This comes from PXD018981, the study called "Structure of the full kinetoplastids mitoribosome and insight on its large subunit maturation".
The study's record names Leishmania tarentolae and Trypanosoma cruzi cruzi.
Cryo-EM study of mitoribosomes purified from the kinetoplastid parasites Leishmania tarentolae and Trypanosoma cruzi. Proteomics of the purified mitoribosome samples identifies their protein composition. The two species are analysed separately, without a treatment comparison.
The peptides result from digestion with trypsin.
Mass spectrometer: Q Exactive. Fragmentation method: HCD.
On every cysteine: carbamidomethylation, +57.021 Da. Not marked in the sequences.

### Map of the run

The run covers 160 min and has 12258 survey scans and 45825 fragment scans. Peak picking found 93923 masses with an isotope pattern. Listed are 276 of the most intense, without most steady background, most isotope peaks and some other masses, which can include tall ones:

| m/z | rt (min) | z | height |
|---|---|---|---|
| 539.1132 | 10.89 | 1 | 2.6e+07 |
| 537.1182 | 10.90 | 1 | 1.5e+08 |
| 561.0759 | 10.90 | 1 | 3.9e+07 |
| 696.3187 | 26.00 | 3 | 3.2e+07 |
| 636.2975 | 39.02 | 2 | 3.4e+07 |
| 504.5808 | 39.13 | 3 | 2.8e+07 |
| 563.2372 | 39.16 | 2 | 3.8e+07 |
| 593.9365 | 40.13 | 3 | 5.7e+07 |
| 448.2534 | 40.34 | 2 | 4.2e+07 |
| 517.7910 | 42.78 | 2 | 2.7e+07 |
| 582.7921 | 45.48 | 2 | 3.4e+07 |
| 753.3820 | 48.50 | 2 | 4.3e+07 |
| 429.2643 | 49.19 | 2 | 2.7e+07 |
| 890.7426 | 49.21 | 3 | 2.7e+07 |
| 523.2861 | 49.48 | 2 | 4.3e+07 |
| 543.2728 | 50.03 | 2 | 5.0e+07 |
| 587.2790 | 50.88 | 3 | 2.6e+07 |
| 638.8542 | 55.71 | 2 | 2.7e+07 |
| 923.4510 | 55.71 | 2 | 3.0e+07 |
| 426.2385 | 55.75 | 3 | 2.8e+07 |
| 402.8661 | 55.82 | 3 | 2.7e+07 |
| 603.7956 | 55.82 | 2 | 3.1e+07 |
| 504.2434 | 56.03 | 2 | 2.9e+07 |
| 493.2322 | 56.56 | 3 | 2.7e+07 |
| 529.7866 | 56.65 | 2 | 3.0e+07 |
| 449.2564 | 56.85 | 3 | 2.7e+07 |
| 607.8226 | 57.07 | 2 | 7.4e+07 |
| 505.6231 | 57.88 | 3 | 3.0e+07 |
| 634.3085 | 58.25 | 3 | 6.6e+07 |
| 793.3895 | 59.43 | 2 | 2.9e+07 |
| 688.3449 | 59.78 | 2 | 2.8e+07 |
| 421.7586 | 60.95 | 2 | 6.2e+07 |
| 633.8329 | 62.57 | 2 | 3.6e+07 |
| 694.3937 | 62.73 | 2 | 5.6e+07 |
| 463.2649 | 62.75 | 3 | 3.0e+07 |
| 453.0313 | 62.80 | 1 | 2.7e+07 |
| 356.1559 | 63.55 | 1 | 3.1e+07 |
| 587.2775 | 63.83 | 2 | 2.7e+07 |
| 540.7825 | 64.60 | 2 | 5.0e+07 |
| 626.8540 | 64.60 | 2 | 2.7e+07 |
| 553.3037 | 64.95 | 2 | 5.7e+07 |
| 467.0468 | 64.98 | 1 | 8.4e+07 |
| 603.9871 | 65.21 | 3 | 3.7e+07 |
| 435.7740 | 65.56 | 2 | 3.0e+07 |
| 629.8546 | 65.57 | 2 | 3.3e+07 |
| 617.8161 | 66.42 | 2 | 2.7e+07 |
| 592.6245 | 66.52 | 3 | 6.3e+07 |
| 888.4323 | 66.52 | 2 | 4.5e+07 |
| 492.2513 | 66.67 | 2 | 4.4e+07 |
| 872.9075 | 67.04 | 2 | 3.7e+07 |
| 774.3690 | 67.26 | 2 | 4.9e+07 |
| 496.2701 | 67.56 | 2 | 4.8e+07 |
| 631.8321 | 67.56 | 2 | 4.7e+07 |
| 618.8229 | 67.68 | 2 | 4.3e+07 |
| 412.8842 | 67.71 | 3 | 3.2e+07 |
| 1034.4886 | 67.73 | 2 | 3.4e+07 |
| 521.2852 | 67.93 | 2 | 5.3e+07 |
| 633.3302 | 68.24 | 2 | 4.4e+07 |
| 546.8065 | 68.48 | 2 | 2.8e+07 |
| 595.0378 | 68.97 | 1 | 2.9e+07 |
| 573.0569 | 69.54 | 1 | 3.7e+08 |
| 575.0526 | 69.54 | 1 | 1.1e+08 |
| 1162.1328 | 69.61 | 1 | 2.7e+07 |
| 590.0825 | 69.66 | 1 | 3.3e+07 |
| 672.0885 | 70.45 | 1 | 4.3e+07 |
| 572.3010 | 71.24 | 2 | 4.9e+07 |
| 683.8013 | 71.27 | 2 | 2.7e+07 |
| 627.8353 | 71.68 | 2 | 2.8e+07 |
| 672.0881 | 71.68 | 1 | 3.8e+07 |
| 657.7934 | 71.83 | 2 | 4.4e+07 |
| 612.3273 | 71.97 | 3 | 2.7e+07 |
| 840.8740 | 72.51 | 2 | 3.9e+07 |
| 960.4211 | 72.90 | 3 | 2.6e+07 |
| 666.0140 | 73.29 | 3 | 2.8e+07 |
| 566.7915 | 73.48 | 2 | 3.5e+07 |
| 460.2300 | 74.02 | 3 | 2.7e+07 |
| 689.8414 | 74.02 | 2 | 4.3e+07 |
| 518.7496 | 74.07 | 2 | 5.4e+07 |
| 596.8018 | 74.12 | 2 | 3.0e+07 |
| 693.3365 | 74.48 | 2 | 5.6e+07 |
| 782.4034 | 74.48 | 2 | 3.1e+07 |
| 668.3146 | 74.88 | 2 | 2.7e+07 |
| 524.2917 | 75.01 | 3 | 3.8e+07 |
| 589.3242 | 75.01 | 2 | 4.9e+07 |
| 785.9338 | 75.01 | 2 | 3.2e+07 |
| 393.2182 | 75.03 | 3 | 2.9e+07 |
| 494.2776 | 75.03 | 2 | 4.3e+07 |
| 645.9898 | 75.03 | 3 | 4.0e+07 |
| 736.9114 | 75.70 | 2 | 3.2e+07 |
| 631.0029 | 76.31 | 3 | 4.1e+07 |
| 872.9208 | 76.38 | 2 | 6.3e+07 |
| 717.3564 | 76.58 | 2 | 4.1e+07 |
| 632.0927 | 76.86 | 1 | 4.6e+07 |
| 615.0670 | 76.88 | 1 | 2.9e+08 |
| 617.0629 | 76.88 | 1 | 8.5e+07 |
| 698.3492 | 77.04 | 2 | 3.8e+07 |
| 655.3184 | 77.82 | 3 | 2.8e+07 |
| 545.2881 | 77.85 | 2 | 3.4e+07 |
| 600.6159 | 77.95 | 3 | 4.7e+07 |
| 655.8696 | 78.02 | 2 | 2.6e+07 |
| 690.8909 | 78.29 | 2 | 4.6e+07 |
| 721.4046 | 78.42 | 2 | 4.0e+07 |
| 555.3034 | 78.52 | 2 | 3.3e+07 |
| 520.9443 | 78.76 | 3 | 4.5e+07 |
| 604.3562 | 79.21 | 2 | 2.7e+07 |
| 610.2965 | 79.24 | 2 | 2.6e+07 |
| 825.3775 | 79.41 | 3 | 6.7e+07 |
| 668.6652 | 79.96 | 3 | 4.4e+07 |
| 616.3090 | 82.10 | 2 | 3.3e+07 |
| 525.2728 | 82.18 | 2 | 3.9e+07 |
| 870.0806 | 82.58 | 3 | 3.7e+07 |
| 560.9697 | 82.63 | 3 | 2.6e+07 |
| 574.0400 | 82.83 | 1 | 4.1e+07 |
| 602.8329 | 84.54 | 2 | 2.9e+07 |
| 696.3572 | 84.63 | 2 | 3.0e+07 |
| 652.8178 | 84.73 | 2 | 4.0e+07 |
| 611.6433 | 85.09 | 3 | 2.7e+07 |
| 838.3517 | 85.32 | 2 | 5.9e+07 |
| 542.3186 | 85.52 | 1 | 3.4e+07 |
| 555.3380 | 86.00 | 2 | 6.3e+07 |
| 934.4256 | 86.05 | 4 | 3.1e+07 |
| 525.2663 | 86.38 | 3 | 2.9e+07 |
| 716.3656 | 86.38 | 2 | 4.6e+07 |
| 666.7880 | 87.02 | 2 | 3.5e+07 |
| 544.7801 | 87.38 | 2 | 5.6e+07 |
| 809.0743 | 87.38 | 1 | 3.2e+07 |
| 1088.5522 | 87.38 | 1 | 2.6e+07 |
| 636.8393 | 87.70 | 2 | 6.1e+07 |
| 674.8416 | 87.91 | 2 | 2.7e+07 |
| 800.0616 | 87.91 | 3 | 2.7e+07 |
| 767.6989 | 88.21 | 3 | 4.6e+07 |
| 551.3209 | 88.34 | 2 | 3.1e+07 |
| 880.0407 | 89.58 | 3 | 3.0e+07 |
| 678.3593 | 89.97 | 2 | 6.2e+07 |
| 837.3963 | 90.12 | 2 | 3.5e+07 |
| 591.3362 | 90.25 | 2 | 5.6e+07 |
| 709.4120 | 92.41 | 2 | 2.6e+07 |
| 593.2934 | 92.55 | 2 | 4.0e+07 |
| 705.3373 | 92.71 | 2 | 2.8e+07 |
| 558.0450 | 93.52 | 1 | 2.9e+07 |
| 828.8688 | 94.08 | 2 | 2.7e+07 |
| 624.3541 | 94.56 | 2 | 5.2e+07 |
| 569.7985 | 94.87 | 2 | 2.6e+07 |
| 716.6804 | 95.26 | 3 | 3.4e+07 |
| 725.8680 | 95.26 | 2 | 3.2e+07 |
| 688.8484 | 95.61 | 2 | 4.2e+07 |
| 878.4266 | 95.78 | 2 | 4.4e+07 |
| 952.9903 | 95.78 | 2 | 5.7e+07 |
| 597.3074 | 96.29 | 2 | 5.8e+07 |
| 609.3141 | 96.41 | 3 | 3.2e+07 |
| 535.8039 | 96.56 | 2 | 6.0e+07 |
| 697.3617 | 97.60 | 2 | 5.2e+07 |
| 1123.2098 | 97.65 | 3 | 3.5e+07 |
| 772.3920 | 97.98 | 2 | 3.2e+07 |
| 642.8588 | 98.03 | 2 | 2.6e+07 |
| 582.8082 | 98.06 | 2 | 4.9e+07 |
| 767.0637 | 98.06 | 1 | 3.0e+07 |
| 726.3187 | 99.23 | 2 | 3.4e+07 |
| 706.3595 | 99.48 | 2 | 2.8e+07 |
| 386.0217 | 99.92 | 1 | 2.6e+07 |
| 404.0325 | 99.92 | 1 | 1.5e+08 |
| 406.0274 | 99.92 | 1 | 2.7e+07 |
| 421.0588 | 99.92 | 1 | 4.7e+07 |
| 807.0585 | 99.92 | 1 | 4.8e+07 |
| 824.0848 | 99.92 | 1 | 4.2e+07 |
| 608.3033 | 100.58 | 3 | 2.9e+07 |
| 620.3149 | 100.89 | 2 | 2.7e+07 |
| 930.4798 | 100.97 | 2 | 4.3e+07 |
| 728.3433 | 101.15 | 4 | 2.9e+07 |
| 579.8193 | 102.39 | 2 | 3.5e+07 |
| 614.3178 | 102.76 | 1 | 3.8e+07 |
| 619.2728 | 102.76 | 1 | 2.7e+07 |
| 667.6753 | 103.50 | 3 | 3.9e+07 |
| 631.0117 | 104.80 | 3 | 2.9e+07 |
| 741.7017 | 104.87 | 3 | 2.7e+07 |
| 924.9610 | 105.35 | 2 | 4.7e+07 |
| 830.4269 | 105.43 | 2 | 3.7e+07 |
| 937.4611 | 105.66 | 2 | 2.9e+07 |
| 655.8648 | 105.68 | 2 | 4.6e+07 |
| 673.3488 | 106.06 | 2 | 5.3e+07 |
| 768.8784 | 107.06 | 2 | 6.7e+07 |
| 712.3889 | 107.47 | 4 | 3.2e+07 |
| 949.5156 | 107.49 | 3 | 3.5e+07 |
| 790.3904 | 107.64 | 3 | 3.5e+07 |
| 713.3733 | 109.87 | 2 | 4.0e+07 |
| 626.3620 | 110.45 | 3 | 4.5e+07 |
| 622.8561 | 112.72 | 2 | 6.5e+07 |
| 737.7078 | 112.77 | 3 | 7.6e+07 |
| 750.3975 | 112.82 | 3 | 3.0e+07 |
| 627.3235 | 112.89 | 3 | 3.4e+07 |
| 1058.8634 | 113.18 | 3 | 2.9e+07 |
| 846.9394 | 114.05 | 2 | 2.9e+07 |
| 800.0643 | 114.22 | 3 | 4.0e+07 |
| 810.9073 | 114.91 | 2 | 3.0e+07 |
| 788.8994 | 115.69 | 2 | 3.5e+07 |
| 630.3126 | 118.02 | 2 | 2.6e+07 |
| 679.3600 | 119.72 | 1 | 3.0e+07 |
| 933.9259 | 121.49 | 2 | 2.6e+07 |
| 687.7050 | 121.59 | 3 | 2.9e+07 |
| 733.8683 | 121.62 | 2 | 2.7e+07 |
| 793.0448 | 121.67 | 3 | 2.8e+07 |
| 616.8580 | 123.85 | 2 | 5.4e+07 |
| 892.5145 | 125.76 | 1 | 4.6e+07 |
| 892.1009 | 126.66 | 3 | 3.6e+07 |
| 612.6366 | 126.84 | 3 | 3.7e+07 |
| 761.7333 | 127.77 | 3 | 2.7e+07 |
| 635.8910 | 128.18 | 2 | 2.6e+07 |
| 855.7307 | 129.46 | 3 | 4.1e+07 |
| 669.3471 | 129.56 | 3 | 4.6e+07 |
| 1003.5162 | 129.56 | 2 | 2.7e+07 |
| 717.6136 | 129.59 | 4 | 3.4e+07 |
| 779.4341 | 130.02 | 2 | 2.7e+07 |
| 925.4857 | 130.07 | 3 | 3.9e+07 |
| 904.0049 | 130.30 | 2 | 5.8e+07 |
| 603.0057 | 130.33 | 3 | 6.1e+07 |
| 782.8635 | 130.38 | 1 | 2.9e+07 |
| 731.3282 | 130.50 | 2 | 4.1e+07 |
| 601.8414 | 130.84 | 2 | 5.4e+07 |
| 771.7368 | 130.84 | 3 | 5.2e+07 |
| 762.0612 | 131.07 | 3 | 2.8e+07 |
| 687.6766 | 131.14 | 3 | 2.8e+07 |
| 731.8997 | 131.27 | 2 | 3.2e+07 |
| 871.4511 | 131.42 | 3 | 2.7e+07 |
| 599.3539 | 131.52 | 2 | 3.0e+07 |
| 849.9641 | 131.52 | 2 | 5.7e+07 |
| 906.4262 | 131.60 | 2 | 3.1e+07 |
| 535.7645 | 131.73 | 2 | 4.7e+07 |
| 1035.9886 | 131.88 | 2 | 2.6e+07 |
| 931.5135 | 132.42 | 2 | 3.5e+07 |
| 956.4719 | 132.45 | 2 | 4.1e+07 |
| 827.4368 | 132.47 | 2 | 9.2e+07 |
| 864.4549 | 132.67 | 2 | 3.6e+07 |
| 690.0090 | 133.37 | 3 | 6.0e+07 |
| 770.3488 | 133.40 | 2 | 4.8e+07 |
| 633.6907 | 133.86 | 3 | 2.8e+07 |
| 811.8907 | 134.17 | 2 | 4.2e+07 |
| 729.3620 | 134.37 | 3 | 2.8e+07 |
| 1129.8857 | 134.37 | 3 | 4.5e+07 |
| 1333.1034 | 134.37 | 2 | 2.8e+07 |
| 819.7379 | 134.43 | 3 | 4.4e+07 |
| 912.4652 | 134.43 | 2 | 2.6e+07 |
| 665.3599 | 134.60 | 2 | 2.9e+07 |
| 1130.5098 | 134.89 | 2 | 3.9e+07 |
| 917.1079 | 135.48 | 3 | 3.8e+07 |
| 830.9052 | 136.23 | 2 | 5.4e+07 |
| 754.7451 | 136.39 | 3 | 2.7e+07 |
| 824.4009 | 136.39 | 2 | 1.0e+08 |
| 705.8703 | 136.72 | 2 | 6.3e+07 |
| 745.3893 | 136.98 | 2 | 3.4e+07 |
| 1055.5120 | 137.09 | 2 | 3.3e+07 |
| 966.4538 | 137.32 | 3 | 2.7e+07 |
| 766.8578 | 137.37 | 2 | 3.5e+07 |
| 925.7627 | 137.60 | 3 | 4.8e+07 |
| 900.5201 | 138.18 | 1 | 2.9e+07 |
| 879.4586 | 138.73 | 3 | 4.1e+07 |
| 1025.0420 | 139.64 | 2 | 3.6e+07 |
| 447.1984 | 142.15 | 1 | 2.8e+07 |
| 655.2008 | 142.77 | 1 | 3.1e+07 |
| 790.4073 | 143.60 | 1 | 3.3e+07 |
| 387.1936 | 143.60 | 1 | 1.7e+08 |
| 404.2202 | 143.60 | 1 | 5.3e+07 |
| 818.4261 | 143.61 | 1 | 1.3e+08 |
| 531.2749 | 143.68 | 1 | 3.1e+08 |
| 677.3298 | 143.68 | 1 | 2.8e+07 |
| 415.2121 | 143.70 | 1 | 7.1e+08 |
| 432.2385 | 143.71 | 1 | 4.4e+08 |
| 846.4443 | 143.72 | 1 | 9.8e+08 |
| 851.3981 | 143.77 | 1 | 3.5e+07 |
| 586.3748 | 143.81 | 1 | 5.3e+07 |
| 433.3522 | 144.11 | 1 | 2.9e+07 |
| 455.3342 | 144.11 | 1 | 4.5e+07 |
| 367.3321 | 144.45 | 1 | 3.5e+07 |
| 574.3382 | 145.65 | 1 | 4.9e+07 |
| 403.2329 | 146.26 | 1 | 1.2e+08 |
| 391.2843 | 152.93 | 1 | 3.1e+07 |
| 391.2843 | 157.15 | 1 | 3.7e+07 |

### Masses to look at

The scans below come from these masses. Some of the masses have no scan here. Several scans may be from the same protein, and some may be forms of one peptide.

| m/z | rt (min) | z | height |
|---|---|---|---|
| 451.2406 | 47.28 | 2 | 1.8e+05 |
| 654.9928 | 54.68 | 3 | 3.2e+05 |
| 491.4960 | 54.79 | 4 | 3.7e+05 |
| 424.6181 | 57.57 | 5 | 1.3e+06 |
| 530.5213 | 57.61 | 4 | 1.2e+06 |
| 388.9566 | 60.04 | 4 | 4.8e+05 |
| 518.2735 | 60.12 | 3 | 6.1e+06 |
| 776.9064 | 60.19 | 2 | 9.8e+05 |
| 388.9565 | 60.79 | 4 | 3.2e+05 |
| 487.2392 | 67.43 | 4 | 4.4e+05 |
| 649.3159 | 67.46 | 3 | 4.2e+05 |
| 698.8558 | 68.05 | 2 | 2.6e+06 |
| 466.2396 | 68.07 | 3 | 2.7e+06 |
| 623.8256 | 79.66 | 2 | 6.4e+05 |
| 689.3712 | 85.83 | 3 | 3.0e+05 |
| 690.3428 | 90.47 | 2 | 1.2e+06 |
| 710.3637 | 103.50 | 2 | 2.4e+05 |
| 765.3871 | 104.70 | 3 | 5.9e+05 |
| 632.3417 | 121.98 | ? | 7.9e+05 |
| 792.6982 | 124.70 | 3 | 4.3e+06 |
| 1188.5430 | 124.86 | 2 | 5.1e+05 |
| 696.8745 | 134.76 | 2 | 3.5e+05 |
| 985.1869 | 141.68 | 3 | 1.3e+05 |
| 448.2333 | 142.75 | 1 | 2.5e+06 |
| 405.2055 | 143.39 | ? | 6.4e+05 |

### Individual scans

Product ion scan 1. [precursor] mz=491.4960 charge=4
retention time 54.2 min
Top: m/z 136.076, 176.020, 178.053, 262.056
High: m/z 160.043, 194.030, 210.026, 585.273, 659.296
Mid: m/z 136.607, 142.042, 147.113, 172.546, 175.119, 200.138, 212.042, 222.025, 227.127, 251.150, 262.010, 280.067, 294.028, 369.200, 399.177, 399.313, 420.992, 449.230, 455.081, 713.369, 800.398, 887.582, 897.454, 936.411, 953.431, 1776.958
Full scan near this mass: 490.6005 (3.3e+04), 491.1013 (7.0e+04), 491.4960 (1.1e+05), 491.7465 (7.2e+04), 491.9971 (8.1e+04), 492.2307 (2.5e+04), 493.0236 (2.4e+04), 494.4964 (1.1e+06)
Proposed peptide: QMRPYYNLPSKSEHGR, 90%
Source protein: Uncharacterized protein (LtaPh_3535400, A0A640KU25)
Peak assignments: 136.076 imm Y | 175.119 y1 | 369.200 y3 | 399.177 b3-NH3 | 449.230 y8^2 | 585.273 y5 | 659.296 b5-NH3 | 713.369 y6 | 800.398 y7 | 897.454 y8 | 936.411 b7-NH3 | 953.431 b7

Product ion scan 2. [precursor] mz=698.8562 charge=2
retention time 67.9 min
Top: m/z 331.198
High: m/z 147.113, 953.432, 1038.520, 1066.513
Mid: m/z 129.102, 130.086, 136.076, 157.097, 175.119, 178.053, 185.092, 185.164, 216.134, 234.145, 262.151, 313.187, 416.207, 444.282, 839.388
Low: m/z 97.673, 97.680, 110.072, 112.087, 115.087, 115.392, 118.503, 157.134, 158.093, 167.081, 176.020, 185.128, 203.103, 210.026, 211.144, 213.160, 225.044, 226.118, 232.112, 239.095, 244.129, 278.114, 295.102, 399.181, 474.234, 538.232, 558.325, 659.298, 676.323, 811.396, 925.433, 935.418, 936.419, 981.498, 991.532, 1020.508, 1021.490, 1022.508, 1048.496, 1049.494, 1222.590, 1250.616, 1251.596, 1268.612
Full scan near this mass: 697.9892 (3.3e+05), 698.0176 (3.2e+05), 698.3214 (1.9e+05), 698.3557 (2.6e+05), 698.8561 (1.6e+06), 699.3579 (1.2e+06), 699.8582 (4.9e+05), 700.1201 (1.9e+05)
Against scan 1, the neutral mass is about 566.26 Da lighter. Shared peaks include scan 1's b7. Moved by the same mass: that scan's y6 to 147.113 (y1 here), y7 to 234.145 (y2 here), y8 to 331.198 (y3 here).
Proposed peptide: QMRPYYNLPSK, 99%
Source protein: Uncharacterized protein (LtaPh_3535400, A0A640KU25)
Peak assignments: 112.087 imm R-NH3 | 129.102 y1-H2O | 130.086 y1-NH3 | 136.076 imm Y | 147.113 y1 | 157.097 PS-CO internal | 167.081 PS-H2O internal | 185.092 PS internal | 211.144 LP internal | 216.134 y2-H2O | 232.112 a2 | 234.145 y2 | 278.114 YN internal | 313.187 y3-H2O | 331.198 y3 | 399.181 b3-NH3 | 416.207 b3 | 444.282 y4 | 538.232 PYYN internal | 558.325 y5 | 659.298 b5-NH3 | 676.323 b5 | 811.396 a6 | 839.388 b6 | 925.433 a7 | 935.418 b7-H2O | 953.432 b7 | 981.498 y8 | 1038.520 a8 | 1048.496 b8-H2O | 1049.494 b8-NH3 | 1066.513 b8

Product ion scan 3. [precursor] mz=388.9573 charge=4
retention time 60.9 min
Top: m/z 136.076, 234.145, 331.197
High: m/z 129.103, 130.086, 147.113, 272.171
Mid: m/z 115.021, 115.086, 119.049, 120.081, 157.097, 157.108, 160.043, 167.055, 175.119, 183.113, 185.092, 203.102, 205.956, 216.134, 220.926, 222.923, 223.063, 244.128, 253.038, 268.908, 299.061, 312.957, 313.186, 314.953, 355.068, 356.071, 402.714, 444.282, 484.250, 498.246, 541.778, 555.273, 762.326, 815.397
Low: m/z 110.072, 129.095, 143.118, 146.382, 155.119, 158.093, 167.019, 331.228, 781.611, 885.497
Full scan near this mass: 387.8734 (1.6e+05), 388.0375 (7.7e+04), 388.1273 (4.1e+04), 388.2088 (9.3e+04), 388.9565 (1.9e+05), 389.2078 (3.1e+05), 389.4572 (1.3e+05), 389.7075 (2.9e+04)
Against scan 2, this peptide measures about 156.10 Da heavier. The peaks in common include that scan's y1, y2, y3 and y4.
Proposed peptide: RQMRPYYNLPSK, 90%
Source protein: Uncharacterized protein (LtaPh_3535400, A0A640KU25)
Peak assignments: 129.103 y1-H2O | 130.086 y1-NH3 | 136.076 imm Y | 147.113 y1 | 157.097 y3-H2O^2 | 185.092 PS internal | 216.134 y2-H2O | 234.145 y2 | 313.186 y3-H2O | 331.197 y3 | 444.282 y4 | 498.246 b7^2 | 555.273 b8^2 | 815.397 b6-NH3

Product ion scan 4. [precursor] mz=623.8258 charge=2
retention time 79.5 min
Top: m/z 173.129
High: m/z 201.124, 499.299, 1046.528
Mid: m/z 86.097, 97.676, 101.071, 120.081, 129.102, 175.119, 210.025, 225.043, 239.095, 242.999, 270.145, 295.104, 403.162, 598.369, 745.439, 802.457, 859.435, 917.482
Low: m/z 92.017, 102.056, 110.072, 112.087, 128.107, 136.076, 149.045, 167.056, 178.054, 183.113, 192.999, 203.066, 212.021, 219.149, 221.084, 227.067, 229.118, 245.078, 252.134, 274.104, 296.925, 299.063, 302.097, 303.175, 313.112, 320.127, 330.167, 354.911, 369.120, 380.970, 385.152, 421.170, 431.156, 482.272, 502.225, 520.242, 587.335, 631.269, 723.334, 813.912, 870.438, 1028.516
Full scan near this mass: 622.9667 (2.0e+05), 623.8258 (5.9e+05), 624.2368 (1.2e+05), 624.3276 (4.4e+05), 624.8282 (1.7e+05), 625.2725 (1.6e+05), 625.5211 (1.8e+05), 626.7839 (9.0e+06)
Proposed peptide: TVEDGFVPVQR, 99%
Source protein: Small nuclear ribonucleoprotein component-like protein (LtaPh_3223800, A0A640KRB5)
Peak assignments: 101.071 imm Q | 102.056 imm E | 112.087 imm R-NH3 | 120.081 imm F | 173.129 a2 | 175.119 y1 | 183.113 b2-H2O | 201.124 b2 | 227.067 ED-H2O internal | 229.118 VE internal | 245.078 ED internal | 302.097 EDG internal | 303.175 y2 | 320.127 DGF internal | 330.167 b3 | 482.272 y4-NH3 | 499.299 y4 | 598.369 y5 | 631.269 b6-H2O | 745.439 y6 | 802.457 y7 | 917.482 y8 | 1028.516 y9-H2O | 1046.528 y9

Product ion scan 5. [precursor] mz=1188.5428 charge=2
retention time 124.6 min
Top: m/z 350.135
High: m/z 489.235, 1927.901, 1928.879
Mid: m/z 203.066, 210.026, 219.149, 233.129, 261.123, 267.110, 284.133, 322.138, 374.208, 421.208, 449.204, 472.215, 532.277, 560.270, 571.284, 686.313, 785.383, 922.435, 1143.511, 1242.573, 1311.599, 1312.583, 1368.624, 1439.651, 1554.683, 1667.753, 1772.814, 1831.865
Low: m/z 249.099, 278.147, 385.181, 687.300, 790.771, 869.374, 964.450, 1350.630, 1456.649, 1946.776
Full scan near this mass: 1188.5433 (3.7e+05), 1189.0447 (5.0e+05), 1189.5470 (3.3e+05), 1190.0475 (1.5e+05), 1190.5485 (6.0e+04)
Proposed peptide: SDFVPYLDAGPYEHVDVSTQH, 99%
Source protein: tRNA pseudouridine synthase A-like protein (LtaPh_1909300, A0A640KFM5)
Peak assignments: 203.066 b2 | 233.129 PY-CO internal | 261.123 PY internal | 267.110 y2-NH3 | 284.133 y2 | 322.138 a3 | 350.135 b3 | 374.208 PYL internal | 385.181 y3 | 421.208 a4 | 449.204 b4 | 472.215 y4 | 489.235 PYLD internal | 560.270 PYLDA internal | 571.284 y5 | 686.313 y6 | 785.383 y7 | 922.435 y8 | 964.450 y17^2 | 1311.599 y11 | 1350.630 y12-H2O | 1368.624 y12 | 1439.651 y13 | 1554.683 y14 | 1667.753 y15 | 1927.901 y17

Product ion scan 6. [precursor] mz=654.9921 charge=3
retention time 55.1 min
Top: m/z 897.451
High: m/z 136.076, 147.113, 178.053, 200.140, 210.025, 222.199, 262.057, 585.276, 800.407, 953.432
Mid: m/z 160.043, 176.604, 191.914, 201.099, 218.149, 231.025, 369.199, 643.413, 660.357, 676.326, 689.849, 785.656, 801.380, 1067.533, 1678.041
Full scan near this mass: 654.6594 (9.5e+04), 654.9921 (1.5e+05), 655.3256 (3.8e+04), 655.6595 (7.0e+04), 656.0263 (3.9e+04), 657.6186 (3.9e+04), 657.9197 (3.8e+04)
Same neutral mass as scan 1, at another charge. Recurring here: that scan's b7, y3, y5, y7 and y8.
Proposed peptide: QMRPYYNLPSKSEHGR, 90%
Source protein: Uncharacterized protein (LtaPh_3535400, A0A640KU25)
Peak assignments: 136.076 imm Y | 369.199 y3 | 585.276 y5 | 676.326 b5 | 689.849 b11^2 | 800.407 y7 | 897.451 y8 | 953.432 b7

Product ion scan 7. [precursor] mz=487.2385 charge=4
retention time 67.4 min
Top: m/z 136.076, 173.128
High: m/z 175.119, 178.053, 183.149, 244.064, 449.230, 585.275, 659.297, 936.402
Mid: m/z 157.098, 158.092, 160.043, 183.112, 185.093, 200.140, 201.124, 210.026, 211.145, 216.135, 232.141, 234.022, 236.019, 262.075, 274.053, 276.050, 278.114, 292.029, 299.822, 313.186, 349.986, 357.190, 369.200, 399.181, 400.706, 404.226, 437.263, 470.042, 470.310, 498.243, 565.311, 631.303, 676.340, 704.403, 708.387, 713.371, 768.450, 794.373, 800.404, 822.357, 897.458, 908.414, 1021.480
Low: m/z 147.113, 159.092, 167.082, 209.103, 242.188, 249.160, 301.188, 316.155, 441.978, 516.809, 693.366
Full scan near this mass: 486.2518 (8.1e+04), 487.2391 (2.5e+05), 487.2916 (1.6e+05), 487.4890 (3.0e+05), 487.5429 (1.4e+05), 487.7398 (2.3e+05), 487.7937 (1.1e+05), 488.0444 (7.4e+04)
Against scan 6, the neutral mass is about 17.03 Da lighter. The peaks in common include that scan's y3, y5, y7 and y8. Moved by the same mass: that scan's b5 to 659.297, b7 to 936.402.
Proposed peptide: [Gln->pyro-Glu]-QMRPYYNLPSKSEHGR, 99%
Source protein: Uncharacterized protein (LtaPh_3535400, A0A640KU25)
Peak assignments: 136.076 imm Y | 157.098 PS-CO internal | 158.092 y1-NH3 | 167.082 PS-H2O internal | 175.119 y1 | 183.149 LP-CO internal | 185.093 PS internal | 211.145 LP internal | 216.135 SK internal | 232.141 y2 | 278.114 YN internal | 299.822 y8^3 | 313.186 PSK internal | 357.190 y6^2 | 369.200 y3 | 399.181 b3 | 400.706 y7^2 | 449.230 y8^2 | 498.243 y4 | 585.275 y5 | 631.303 a5 | 659.297 b5 | 713.371 y6 | 800.404 y7 | 822.357 b6 | 897.458 y8 | 908.414 a7 | 936.402 b7

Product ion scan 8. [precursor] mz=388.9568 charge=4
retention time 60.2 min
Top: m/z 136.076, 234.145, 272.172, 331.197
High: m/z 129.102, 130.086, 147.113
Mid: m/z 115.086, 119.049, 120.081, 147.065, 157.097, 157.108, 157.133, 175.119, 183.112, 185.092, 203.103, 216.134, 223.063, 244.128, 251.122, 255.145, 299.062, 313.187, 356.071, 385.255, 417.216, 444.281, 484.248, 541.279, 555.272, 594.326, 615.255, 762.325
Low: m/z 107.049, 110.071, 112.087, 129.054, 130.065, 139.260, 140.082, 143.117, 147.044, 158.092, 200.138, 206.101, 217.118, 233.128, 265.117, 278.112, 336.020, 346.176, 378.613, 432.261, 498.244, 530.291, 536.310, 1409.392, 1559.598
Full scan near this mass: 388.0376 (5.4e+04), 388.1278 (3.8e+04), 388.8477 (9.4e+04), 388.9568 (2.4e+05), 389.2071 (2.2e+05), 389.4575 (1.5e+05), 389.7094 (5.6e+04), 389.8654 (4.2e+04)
Same precursor as scan 3. Recurring here: that scan's b7^2, b8^2, y1, y2, y3 and y4.
Proposed peptide: RQMRPYYNLPSK, 90%
Source protein: Uncharacterized protein (LtaPh_3535400, A0A640KU25)
Peak assignments: 112.087 imm R-NH3 | 129.102 y1-H2O | 130.086 y1-NH3 | 136.076 imm Y | 147.113 y1 | 157.097 y3-H2O^2 | 185.092 PS internal | 216.134 y2-H2O | 217.118 y2-NH3 | 234.145 y2 | 278.112 YN internal | 313.187 y3-H2O | 331.197 y3 | 444.281 y4 | 498.244 b7^2 | 555.272 b8^2

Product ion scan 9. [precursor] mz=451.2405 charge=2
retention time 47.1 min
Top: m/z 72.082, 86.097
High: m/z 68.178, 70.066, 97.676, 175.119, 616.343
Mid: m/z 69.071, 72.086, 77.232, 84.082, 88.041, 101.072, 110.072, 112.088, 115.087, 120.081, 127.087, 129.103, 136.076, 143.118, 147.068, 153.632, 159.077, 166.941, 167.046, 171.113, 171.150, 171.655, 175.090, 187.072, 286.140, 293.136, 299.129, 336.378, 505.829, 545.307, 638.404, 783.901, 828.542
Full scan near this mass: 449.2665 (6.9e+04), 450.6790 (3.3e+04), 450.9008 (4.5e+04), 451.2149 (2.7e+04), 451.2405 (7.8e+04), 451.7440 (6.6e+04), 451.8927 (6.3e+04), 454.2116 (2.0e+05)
Proposed peptide: DAVAAAVER, 65%
Source protein: Small nuclear ribonucleoprotein component-like protein (LtaPh_3223800, A0A640KRB5), if the peptide is right
Peak assignments: 72.082 imm V | 88.041 a1 | 112.088 imm R-NH3 | 159.077 a2 | 175.119 y1 | 187.072 b2 | 286.140 b3 | 545.307 y5 | 616.343 y6

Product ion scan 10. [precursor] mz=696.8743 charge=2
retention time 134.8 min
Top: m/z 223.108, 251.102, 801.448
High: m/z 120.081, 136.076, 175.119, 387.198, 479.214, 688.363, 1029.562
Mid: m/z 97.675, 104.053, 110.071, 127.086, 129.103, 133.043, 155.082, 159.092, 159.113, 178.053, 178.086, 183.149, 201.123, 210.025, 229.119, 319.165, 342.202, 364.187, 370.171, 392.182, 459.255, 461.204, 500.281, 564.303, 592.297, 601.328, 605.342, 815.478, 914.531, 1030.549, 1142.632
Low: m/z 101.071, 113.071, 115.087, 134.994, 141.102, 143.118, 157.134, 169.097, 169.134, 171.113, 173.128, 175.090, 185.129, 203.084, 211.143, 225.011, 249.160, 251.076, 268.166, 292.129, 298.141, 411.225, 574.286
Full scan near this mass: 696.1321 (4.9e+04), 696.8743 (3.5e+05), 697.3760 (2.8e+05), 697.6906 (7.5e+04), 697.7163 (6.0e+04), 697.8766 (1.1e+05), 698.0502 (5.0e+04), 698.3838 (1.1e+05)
Proposed peptide: SYLDILSTLPDR, 99%
Source protein: Small nuclear ribonucleoprotein component-like protein (LtaPh_3223800, A0A640KRB5)
Peak assignments: 136.076 imm Y | 173.128 LS-CO internal | 175.119 y1 | 183.149 LP-CO internal | 201.123 LS internal | 211.143 LP internal | 223.108 a2 | 229.119 LD internal | 251.102 b2 | 342.202 LDI internal | 364.187 b3 | 370.171 y3-NH3 | 387.198 y3 | 392.182 YLD internal | 461.204 b4-H2O | 479.214 b4 | 500.281 y4 | 564.303 a5 | 574.286 b5-H2O | 592.297 b5 | 601.328 y5 | 688.363 y6 | 801.448 y7 | 914.531 y8 | 1029.562 y9 | 1142.632 y10

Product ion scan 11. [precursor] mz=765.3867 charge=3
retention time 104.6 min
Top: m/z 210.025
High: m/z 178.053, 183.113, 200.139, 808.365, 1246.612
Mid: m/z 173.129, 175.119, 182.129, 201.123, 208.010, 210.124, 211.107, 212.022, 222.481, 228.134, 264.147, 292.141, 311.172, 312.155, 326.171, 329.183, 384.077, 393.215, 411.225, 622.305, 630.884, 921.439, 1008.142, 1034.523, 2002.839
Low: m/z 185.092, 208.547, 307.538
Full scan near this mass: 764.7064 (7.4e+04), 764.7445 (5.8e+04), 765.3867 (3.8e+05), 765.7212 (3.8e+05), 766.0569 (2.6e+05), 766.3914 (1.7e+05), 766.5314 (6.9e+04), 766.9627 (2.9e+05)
Proposed peptide: QVTVIDTPGHPDLIGETASGMR, 90%
Source protein: Small nuclear ribonucleoprotein component-like protein (LtaPh_3223800, A0A640KRB5)
Peak assignments: 173.129 VT-CO internal | 175.119 y1 | 183.113 VT-H2O internal | 200.139 a2 | 201.123 VT internal | 210.124 b2-H2O | 211.107 b2-NH3 | 228.134 b2 | 292.141 PGH internal | 311.172 b3-H2O | 312.155 b3-NH3 | 326.171 PDL internal | 329.183 b3 | 411.225 b4-NH3 | 622.305 y6 | 808.365 y8 | 921.439 y9 | 1034.523 y10 | 1246.612 y12

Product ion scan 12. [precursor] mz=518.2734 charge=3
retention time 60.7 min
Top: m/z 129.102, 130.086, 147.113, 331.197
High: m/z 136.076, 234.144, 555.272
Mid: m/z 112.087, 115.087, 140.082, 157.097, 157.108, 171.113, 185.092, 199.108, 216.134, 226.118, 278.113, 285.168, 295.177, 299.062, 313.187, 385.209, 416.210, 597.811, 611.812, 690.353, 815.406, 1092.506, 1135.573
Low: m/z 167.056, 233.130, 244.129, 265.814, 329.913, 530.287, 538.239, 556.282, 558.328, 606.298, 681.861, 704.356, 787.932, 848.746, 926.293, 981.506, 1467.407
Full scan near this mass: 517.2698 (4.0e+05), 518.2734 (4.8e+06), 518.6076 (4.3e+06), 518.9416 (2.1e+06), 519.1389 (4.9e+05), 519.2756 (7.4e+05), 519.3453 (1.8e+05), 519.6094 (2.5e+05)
The same neutral mass as scan 8, in a different charge state and at about the same time. Recurring here: scan 8's b8^2, y1, y2 and y3.
Proposed peptide: RQMRPYYNLPSK, 99%
Source protein: Uncharacterized protein (LtaPh_3535400, A0A640KU25)
Peak assignments: 112.087 imm R-NH3 | 129.102 y1-H2O | 130.086 y1-NH3 | 136.076 imm Y | 147.113 y1 | 157.097 y3-H2O^2 | 185.092 PS internal | 216.134 y2-H2O | 234.144 y2 | 278.113 YN internal | 285.168 b2 | 313.187 y3-H2O | 331.197 y3 | 416.210 b3 | 555.272 b8^2 | 558.328 y5 | 611.812 b9^2 | 690.353 y11-NH3^2 | 704.356 y6-NH3 | 815.406 b6-NH3 | 981.506 y8 | 1092.506 b8-NH3

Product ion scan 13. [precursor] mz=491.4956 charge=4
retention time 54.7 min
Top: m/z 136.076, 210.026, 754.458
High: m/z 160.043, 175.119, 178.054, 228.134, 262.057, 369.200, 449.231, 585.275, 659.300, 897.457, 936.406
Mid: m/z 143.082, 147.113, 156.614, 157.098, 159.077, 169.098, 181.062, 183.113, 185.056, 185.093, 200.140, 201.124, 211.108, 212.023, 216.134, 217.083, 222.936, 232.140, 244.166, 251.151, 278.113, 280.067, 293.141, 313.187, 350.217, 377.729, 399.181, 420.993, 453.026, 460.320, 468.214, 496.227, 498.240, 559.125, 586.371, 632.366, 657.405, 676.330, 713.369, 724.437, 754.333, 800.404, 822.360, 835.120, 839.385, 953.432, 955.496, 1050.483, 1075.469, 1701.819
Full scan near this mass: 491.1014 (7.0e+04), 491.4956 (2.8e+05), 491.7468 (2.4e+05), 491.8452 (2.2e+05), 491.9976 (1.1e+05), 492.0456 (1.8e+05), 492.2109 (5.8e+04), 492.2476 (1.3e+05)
Same neutral mass as scan 6, at another charge and at about the same time. Recurring here: that scan's b5, b7, y3, y5, y7 and y8.
Proposed peptide: QMRPYYNLPSKSEHGR, 99%
Source protein: Uncharacterized protein (LtaPh_3535400, A0A640KU25)
Peak assignments: 136.076 imm Y | 157.098 PS-CO internal | 175.119 y1 | 185.093 PS internal | 200.140 NL-CO internal | 216.134 SK internal | 217.083 SE internal | 228.134 NL internal | 232.140 y2 | 278.113 YN internal | 293.141 y5^2 | 313.187 PSK internal | 369.200 y3 | 399.181 b3-NH3 | 449.231 y8^2 | 468.214 b7-H2O^2 | 498.240 y4 | 585.275 y5 | 659.300 b5-NH3 | 676.330 b5 | 713.369 y6 | 800.404 y7 | 822.360 b6-NH3 | 839.385 b6 | 897.457 y8 | 936.406 b7-NH3 | 953.432 b7

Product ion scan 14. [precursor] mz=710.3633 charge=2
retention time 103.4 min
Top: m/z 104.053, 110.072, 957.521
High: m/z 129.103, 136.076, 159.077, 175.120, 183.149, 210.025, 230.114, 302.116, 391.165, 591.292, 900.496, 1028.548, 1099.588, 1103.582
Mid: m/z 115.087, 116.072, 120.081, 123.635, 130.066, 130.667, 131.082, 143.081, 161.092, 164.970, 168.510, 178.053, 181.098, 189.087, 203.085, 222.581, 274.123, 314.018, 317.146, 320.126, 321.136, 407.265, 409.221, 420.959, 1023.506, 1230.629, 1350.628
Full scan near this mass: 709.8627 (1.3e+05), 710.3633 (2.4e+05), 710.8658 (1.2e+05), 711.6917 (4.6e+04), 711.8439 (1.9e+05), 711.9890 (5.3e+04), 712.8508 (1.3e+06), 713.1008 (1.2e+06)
Proposed peptide: STMAAGPLVGEMVR picked at isotope +1, 99%
Source protein: Small nuclear ribonucleoprotein component-like protein (LtaPh_3223800, A0A640KRB5)
Peak assignments: 104.053 imm M | 115.087 AA-CO internal | 143.081 AA internal | 161.092 a2 | 175.120 y1 | 189.087 b2 | 203.085 MA internal | 274.123 MAA internal | 302.116 b3-H2O | 320.126 b3 | 391.165 b4 | 591.292 y5 | 900.496 y8 | 957.521 y9 | 1028.548 y10 | 1099.588 y11 | 1230.629 y12

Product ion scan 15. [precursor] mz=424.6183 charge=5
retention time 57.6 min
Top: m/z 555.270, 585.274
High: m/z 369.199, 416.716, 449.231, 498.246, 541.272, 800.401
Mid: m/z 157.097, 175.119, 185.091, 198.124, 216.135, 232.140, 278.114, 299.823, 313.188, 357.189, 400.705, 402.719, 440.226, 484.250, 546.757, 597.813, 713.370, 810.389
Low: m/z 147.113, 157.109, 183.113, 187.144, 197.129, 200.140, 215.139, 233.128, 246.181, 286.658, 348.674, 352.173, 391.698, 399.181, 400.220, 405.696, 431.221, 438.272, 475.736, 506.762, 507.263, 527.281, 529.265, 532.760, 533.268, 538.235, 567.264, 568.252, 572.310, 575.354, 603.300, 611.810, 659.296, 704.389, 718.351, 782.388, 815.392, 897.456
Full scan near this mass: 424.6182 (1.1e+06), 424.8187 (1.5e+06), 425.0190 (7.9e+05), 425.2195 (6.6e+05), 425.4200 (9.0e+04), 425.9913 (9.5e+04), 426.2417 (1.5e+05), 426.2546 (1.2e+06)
Against scan 1, the neutral mass is about 156.10 Da heavier. The peaks in common include that scan's y1, y3, y5, y6, y7, y8 and y8^2.
Proposed peptide: RQMRPYYNLPSKSEHGR, 99%
Source protein: Uncharacterized protein (LtaPh_3535400, A0A640KU25)
Peak assignments: 157.097 PS-CO internal | 157.109 y1-H2O | 175.119 y1 | 185.091 PS internal | 198.124 SK-H2O internal | 216.135 SK internal | 232.140 y2 | 278.114 YN internal | 286.658 b4^2 | 299.823 y8^3 | 313.188 PSK internal | 348.674 y6-NH3^2 | 352.173 y3-NH3 | 357.189 y6^2 | 369.199 y3 | 391.698 y7-H2O^2 | 399.181 b3-NH3 | 400.220 PSKS internal | 400.705 y7^2 | 416.716 b6^2 | 440.226 y8-H2O^2 | 449.231 y8^2 | 498.246 y4 | 529.265 PSKSE internal | 546.757 b8-NH3^2 | 555.270 b8^2 | 567.264 y5-H2O | 568.252 y5-NH3 | 572.310 b4 | 585.274 y5 | 603.300 b9-NH3^2 | 611.810 b9^2 | 713.370 y6 | 782.388 y7-H2O | 800.401 y7 | 815.392 b6-NH3 | 897.456 y8

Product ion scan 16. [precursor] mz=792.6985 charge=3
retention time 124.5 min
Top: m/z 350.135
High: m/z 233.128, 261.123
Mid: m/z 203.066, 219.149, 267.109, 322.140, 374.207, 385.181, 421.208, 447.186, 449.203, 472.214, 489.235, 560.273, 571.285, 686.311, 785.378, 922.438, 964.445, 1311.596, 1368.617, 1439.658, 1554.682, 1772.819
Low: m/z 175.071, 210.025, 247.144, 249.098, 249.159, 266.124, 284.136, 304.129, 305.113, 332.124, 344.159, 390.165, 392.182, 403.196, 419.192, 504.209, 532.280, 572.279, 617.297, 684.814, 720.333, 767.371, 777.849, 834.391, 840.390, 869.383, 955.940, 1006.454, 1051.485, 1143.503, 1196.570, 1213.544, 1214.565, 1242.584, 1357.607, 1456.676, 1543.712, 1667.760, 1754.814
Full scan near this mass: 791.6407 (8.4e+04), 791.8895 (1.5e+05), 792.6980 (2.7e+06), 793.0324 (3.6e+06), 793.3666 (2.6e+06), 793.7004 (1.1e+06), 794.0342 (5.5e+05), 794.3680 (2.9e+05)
Same neutral mass as scan 5, in a different charge state and at about the same time. Recurring here: scan 5's y7, y8, y11, y12, y13, y14, y15 and y17^2.
Proposed peptide: SDFVPYLDAGPYEHVDVSTQH, 99%
Source protein: tRNA pseudouridine synthase A-like protein (LtaPh_1909300, A0A640KFM5)
Peak assignments: 175.071 a2 | 203.066 b2 | 219.149 FV-CO internal | 233.128 PY-CO internal | 247.144 FV internal | 261.123 PY internal | 266.124 y2-H2O | 267.109 y2-NH3 | 284.136 y2 | 322.140 a3 | 332.124 b3-H2O | 350.135 b3 | 374.207 PYL internal | 385.181 y3 | 390.165 PYE internal | 392.182 YLD internal | 421.208 a4 | 447.186 GPYE internal | 449.203 b4 | 472.214 y4 | 489.235 PYLD internal | 560.273 PYLDA internal | 571.285 y5 | 617.297 PYLDAG internal | 684.814 y12^2 | 686.311 y6 | 720.333 y13^2 | 767.371 y7-H2O | 777.849 y14^2 | 785.378 y7 | 834.391 y15^2 | 922.438 y8 | 955.940 y17-NH3^2 | 964.445 y17^2 | 1051.485 y9 | 1311.596 y11 | 1368.617 y12 | 1439.658 y13 | 1554.682 y14 | 1667.760 y15

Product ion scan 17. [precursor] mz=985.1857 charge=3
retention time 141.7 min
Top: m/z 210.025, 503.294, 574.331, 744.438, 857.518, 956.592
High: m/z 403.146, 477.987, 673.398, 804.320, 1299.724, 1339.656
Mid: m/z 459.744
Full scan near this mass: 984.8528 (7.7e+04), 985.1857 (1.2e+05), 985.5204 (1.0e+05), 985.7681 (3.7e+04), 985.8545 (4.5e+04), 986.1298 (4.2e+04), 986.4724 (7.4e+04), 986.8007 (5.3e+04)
Proposed peptide: DAVAAAVERGEAGAAAATADDLVIAVASLQR picked at isotope +1, 90%
Source protein: Small nuclear ribonucleoprotein component-like protein (LtaPh_3223800, A0A640KRB5)
Peak assignments: 403.146 TADD internal | 503.294 y4 | 574.331 y5 | 673.398 y6 | 744.438 y7 | 857.518 y8 | 956.592 y9 | 1299.724 y12 | 1339.656 b15

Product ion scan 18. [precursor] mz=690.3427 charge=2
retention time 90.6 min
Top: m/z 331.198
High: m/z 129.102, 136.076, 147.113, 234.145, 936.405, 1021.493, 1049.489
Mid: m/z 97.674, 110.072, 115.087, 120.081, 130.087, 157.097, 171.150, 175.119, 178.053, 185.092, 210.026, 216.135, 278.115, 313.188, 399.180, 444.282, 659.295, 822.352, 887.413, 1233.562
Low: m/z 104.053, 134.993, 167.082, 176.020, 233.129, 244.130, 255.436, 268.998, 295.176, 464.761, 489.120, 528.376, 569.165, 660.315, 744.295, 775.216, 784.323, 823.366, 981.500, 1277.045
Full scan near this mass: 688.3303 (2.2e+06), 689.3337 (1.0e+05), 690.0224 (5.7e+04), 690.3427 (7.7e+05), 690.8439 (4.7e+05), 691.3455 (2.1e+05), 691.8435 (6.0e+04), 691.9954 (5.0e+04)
Against scan 2, this peptide measures about 17.03 Da lighter. Shared peaks include scan 2's y1, y2, y3, y4 and y8. Shifted by that mass: that scan's b3 to 399.180, b5 to 659.295, b6 to 822.352, b7 to 936.405, b8 to 1049.489.
Proposed peptide: [Gln->pyro-Glu]-QMRPYYNLPSK, 99%
Source protein: Uncharacterized protein (LtaPh_3535400, A0A640KU25)
Peak assignments: 104.053 imm M | 129.102 y1-H2O | 130.087 y1-NH3 | 136.076 imm Y | 147.113 y1 | 157.097 PS-CO internal | 167.082 PS-H2O internal | 185.092 PS internal | 216.135 y2-H2O | 234.145 y2 | 278.115 YN internal | 313.188 y3-H2O | 331.198 y3 | 399.180 b3 | 444.282 y4 | 659.295 b5 | 822.352 b6 | 936.405 b7 | 981.500 y8 | 1021.493 a8 | 1049.489 b8 | 1233.562 b10

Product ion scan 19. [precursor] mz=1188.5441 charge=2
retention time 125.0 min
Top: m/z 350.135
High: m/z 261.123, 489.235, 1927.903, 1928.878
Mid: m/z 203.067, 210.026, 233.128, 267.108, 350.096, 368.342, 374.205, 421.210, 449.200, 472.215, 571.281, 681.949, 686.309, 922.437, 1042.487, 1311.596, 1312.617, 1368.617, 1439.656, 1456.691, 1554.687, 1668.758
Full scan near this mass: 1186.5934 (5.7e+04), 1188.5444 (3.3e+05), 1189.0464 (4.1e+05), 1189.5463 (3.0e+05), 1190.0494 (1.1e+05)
Same neutral mass as scan 16, at another charge and at about the same time. Recurring here: that scan's y4, y5, y6, y8, y11, y12, y13 and y14.
Proposed peptide: SDFVPYLDAGPYEHVDVSTQH, 99%
Source protein: tRNA pseudouridine synthase A-like protein (LtaPh_1909300, A0A640KFM5)
Peak assignments: 203.067 b2 | 233.128 PY-CO internal | 261.123 PY internal | 267.108 y2-NH3 | 350.135 b3 | 374.205 PYL internal | 421.210 a4 | 449.200 b4 | 472.215 y4 | 489.235 PYLD internal | 571.281 y5 | 686.309 y6 | 922.437 y8 | 1311.596 y11 | 1368.617 y12 | 1439.656 y13 | 1554.687 y14

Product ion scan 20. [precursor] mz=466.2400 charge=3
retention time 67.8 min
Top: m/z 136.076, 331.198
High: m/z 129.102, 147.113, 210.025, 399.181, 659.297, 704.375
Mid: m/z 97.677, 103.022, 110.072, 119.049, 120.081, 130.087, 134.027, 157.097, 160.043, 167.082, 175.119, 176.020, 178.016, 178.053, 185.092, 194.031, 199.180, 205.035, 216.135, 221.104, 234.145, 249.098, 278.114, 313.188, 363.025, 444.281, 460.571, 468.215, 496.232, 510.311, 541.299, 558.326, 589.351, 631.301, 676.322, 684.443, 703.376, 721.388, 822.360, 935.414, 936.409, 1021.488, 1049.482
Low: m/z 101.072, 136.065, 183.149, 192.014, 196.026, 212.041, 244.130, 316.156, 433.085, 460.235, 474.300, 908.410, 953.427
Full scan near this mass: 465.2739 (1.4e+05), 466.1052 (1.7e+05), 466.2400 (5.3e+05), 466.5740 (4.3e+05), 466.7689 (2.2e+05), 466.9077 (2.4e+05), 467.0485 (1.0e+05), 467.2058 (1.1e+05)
Same neutral mass as scan 2, at another charge and at about the same time. The peaks in common include that scan's b5, b7, y1, y2, y3, y4 and y5.
Proposed peptide: QMRPYYNLPSK, 99%
Source protein: Uncharacterized protein (LtaPh_3535400, A0A640KU25)
Peak assignments: 101.072 a1 | 129.102 y1-H2O | 130.087 y1-NH3 | 136.076 imm Y | 147.113 y1 | 157.097 y3-H2O^2 | 167.082 PS-H2O internal | 185.092 PS internal | 216.135 y2-H2O | 234.145 y2 | 278.114 YN internal | 313.188 y3-H2O | 331.198 y3 | 399.181 b3-NH3 | 444.281 y4 | 460.235 precursor-H2O^3 | 468.215 b7-H2O^2 | 496.232 b4-NH3 | 541.299 y5-NH3 | 558.326 y5 | 659.297 b5-NH3 | 676.322 b5 | 703.376 y6-H2O | 721.388 y6 | 822.360 b6-NH3 | 935.414 b7-H2O | 936.409 b7-NH3 | 953.427 b7 | 1049.482 b8-NH3

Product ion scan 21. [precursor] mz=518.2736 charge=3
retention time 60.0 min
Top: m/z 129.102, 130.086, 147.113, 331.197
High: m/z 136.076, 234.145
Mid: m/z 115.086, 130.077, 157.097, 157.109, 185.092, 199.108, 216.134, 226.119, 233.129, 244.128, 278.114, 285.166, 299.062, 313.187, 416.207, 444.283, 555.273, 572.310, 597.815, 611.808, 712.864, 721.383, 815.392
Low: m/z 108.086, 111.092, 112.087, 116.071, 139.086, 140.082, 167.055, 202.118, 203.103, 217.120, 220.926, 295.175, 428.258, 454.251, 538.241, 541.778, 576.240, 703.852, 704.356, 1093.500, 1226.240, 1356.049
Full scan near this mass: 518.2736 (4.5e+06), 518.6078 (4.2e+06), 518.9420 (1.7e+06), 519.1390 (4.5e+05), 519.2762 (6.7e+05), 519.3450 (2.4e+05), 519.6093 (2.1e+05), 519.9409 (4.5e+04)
Same precursor as scan 12. The peaks in common include that scan's b2, b3, b8^2, b9^2, y1, y2 and y3.
Proposed peptide: RQMRPYYNLPSK, 99%
Source protein: Uncharacterized protein (LtaPh_3535400, A0A640KU25)
Peak assignments: 112.087 imm R-NH3 | 129.102 y1-H2O | 130.086 y1-NH3 | 136.076 imm Y | 147.113 y1 | 157.097 y3-H2O^2 | 185.092 PS internal | 216.134 y2-H2O | 217.120 y2-NH3 | 234.145 y2 | 278.114 YN internal | 285.166 b2 | 313.187 y3-H2O | 331.197 y3 | 416.207 b3 | 444.283 y4 | 555.273 b8^2 | 572.310 b4 | 611.808 b9^2 | 703.852 b11^2 | 704.356 y6-NH3 | 721.383 y6 | 815.392 b6-NH3

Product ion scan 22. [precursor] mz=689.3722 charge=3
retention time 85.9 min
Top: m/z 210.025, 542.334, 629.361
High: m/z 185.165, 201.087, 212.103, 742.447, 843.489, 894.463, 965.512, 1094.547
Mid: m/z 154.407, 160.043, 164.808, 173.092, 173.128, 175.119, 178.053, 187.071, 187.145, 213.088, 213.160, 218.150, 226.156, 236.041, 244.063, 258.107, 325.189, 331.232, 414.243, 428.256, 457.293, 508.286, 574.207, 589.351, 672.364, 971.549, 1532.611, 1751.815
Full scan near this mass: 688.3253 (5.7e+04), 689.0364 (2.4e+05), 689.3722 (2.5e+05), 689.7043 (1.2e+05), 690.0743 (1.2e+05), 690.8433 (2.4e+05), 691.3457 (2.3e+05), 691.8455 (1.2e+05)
Proposed peptide: IVAHSVTGEAEQTLSPNLAK picked at isotope +1, 99%
Source protein: Small nuclear ribonucleoprotein component-like protein (LtaPh_3223800, A0A640KRB5)
Peak assignments: 173.092 EA-CO internal | 185.165 a2 | 187.071 GE internal | 201.087 EA internal | 212.103 PN internal | 213.160 b2 | 218.150 y2 | 258.107 EQ internal | 325.189 PNL internal | 331.232 y3 | 428.256 y4-NH3 | 508.286 b5 | 542.334 y5 | 589.351 b6-H2O | 629.361 y6 | 742.447 y7 | 843.489 y8 | 894.463 b9 | 965.512 b10 | 971.549 y9 | 1094.547 b11

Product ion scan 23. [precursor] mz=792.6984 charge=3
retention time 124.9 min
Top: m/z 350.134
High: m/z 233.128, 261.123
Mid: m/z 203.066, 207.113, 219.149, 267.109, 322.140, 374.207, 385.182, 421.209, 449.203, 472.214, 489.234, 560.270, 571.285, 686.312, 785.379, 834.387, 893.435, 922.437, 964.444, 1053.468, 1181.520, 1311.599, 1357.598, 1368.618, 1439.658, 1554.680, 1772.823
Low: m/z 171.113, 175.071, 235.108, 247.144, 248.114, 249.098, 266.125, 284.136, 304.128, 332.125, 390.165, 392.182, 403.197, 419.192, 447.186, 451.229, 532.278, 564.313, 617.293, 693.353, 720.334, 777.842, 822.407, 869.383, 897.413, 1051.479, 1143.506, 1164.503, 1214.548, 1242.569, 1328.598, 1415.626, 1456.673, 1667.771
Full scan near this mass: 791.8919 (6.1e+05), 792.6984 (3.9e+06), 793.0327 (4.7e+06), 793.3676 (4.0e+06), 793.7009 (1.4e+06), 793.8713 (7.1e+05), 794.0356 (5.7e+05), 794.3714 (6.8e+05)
The same neutral mass as scan 19, in a different charge state and at about the same time. The peaks in common include scan 19's y4, y5, y6, y8, y11, y12, y13 and y14.
Proposed peptide: SDFVPYLDAGPYEHVDVSTQH, 99%
Source protein: tRNA pseudouridine synthase A-like protein (LtaPh_1909300, A0A640KFM5)
Peak assignments: 175.071 a2 | 203.066 b2 | 219.149 FV-CO internal | 233.128 PY-CO internal | 247.144 FV internal | 261.123 PY internal | 266.125 y2-H2O | 267.109 y2-NH3 | 284.136 y2 | 322.140 a3 | 332.125 b3-H2O | 350.134 b3 | 374.207 PYL internal | 385.182 y3 | 390.165 PYE internal | 392.182 YLD internal | 421.209 a4 | 447.186 GPYE internal | 449.203 b4 | 472.214 y4 | 489.234 PYLD internal | 560.270 PYLDA internal | 571.285 y5 | 617.293 PYLDAG internal | 686.312 y6 | 720.334 y13^2 | 777.842 y14^2 | 785.379 y7 | 822.407 b7 | 834.387 y15^2 | 922.437 y8 | 964.444 y17^2 | 1051.479 y9 | 1214.548 y10 | 1311.599 y11 | 1368.618 y12 | 1439.658 y13 | 1554.680 y14 | 1667.771 y15
Another precursor seems to contribute: VASFQCAEEIFER [z=2] - 171.113 b2 | 451.229 y3 | 564.313 y4 | 693.353 y5 | 893.435 y7 | 1053.468 y8 | 1181.520 y9 | 1328.598 y10 | 1415.626 y11

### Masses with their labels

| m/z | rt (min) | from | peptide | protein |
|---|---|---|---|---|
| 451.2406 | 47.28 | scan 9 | DAVAAAVER (uncertain) | Small nuclear ribonucleoprotein component-like protein (A0A640KRB5), if the peptide is right |
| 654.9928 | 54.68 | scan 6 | QMRPYYNLPSKSEHGR | Uncharacterized protein (A0A640KU25) |
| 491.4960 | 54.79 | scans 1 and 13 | QMRPYYNLPSKSEHGR | Uncharacterized protein (A0A640KU25) |
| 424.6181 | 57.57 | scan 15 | RQMRPYYNLPSKSEHGR | Uncharacterized protein (A0A640KU25) |
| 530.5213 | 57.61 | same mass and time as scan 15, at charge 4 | RQMRPYYNLPSKSEHGR | Uncharacterized protein (A0A640KU25) |
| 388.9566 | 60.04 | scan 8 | RQMRPYYNLPSK | Uncharacterized protein (A0A640KU25) |
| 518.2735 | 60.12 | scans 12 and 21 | RQMRPYYNLPSK | Uncharacterized protein (A0A640KU25) |
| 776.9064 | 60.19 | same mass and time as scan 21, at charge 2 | RQMRPYYNLPSK | Uncharacterized protein (A0A640KU25) |
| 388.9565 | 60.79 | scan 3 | RQMRPYYNLPSK | Uncharacterized protein (A0A640KU25) |
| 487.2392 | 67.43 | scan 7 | [Gln->pyro-Glu]-QMRPYYNLPSKSEHGR | Uncharacterized protein (A0A640KU25) |
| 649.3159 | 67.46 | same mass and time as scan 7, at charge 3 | [Gln->pyro-Glu]-QMRPYYNLPSKSEHGR | Uncharacterized protein (A0A640KU25) |
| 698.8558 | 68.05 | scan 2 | QMRPYYNLPSK | Uncharacterized protein (A0A640KU25) |
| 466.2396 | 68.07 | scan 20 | QMRPYYNLPSK | Uncharacterized protein (A0A640KU25) |
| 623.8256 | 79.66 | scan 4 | TVEDGFVPVQR | Small nuclear ribonucleoprotein component-like protein (A0A640KRB5) |
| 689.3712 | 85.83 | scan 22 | IVAHSVTGEAEQTLSPNLAK picked at isotope +1 | Small nuclear ribonucleoprotein component-like protein (A0A640KRB5) |
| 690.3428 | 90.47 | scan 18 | [Gln->pyro-Glu]-QMRPYYNLPSK | Uncharacterized protein (A0A640KU25) |
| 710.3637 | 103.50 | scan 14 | STMAAGPLVGEMVR picked at isotope +1 | Small nuclear ribonucleoprotein component-like protein (A0A640KRB5) |
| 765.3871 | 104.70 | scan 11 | QVTVIDTPGHPDLIGETASGMR | Small nuclear ribonucleoprotein component-like protein (A0A640KRB5) |
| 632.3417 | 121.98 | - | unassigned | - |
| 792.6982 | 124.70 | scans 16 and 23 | SDFVPYLDAGPYEHVDVSTQH | tRNA pseudouridine synthase A-like protein (A0A640KFM5) |
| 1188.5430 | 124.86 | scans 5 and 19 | SDFVPYLDAGPYEHVDVSTQH | tRNA pseudouridine synthase A-like protein (A0A640KFM5) |
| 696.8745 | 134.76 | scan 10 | SYLDILSTLPDR | Small nuclear ribonucleoprotein component-like protein (A0A640KRB5) |
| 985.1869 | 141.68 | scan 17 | DAVAAAVERGEAGAAAATADDLVIAVASLQR picked at isotope +1 | Small nuclear ribonucleoprotein component-like protein (A0A640KRB5) |
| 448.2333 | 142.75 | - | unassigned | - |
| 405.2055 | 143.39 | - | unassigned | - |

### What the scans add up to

- Scans 1, 2, 3, 6, 7, 8, 12, 13, 15, 18, 20 and 21: 4 peptides of Uncharacterized protein (LtaPh_3535400, A0A640KU25). These scans cover residues 10-26 of its 440 residues.
- Scans 4, 10, 11, 14, 17 and 22: 6 peptides of Small nuclear ribonucleoprotein component-like protein (LtaPh_3223800, A0A640KRB5). These scans cover residues 145-156, 216-237, 396-415, 472-502, 572-582 and 840-853 of its 1016 residues. Scan 9 may belong here too.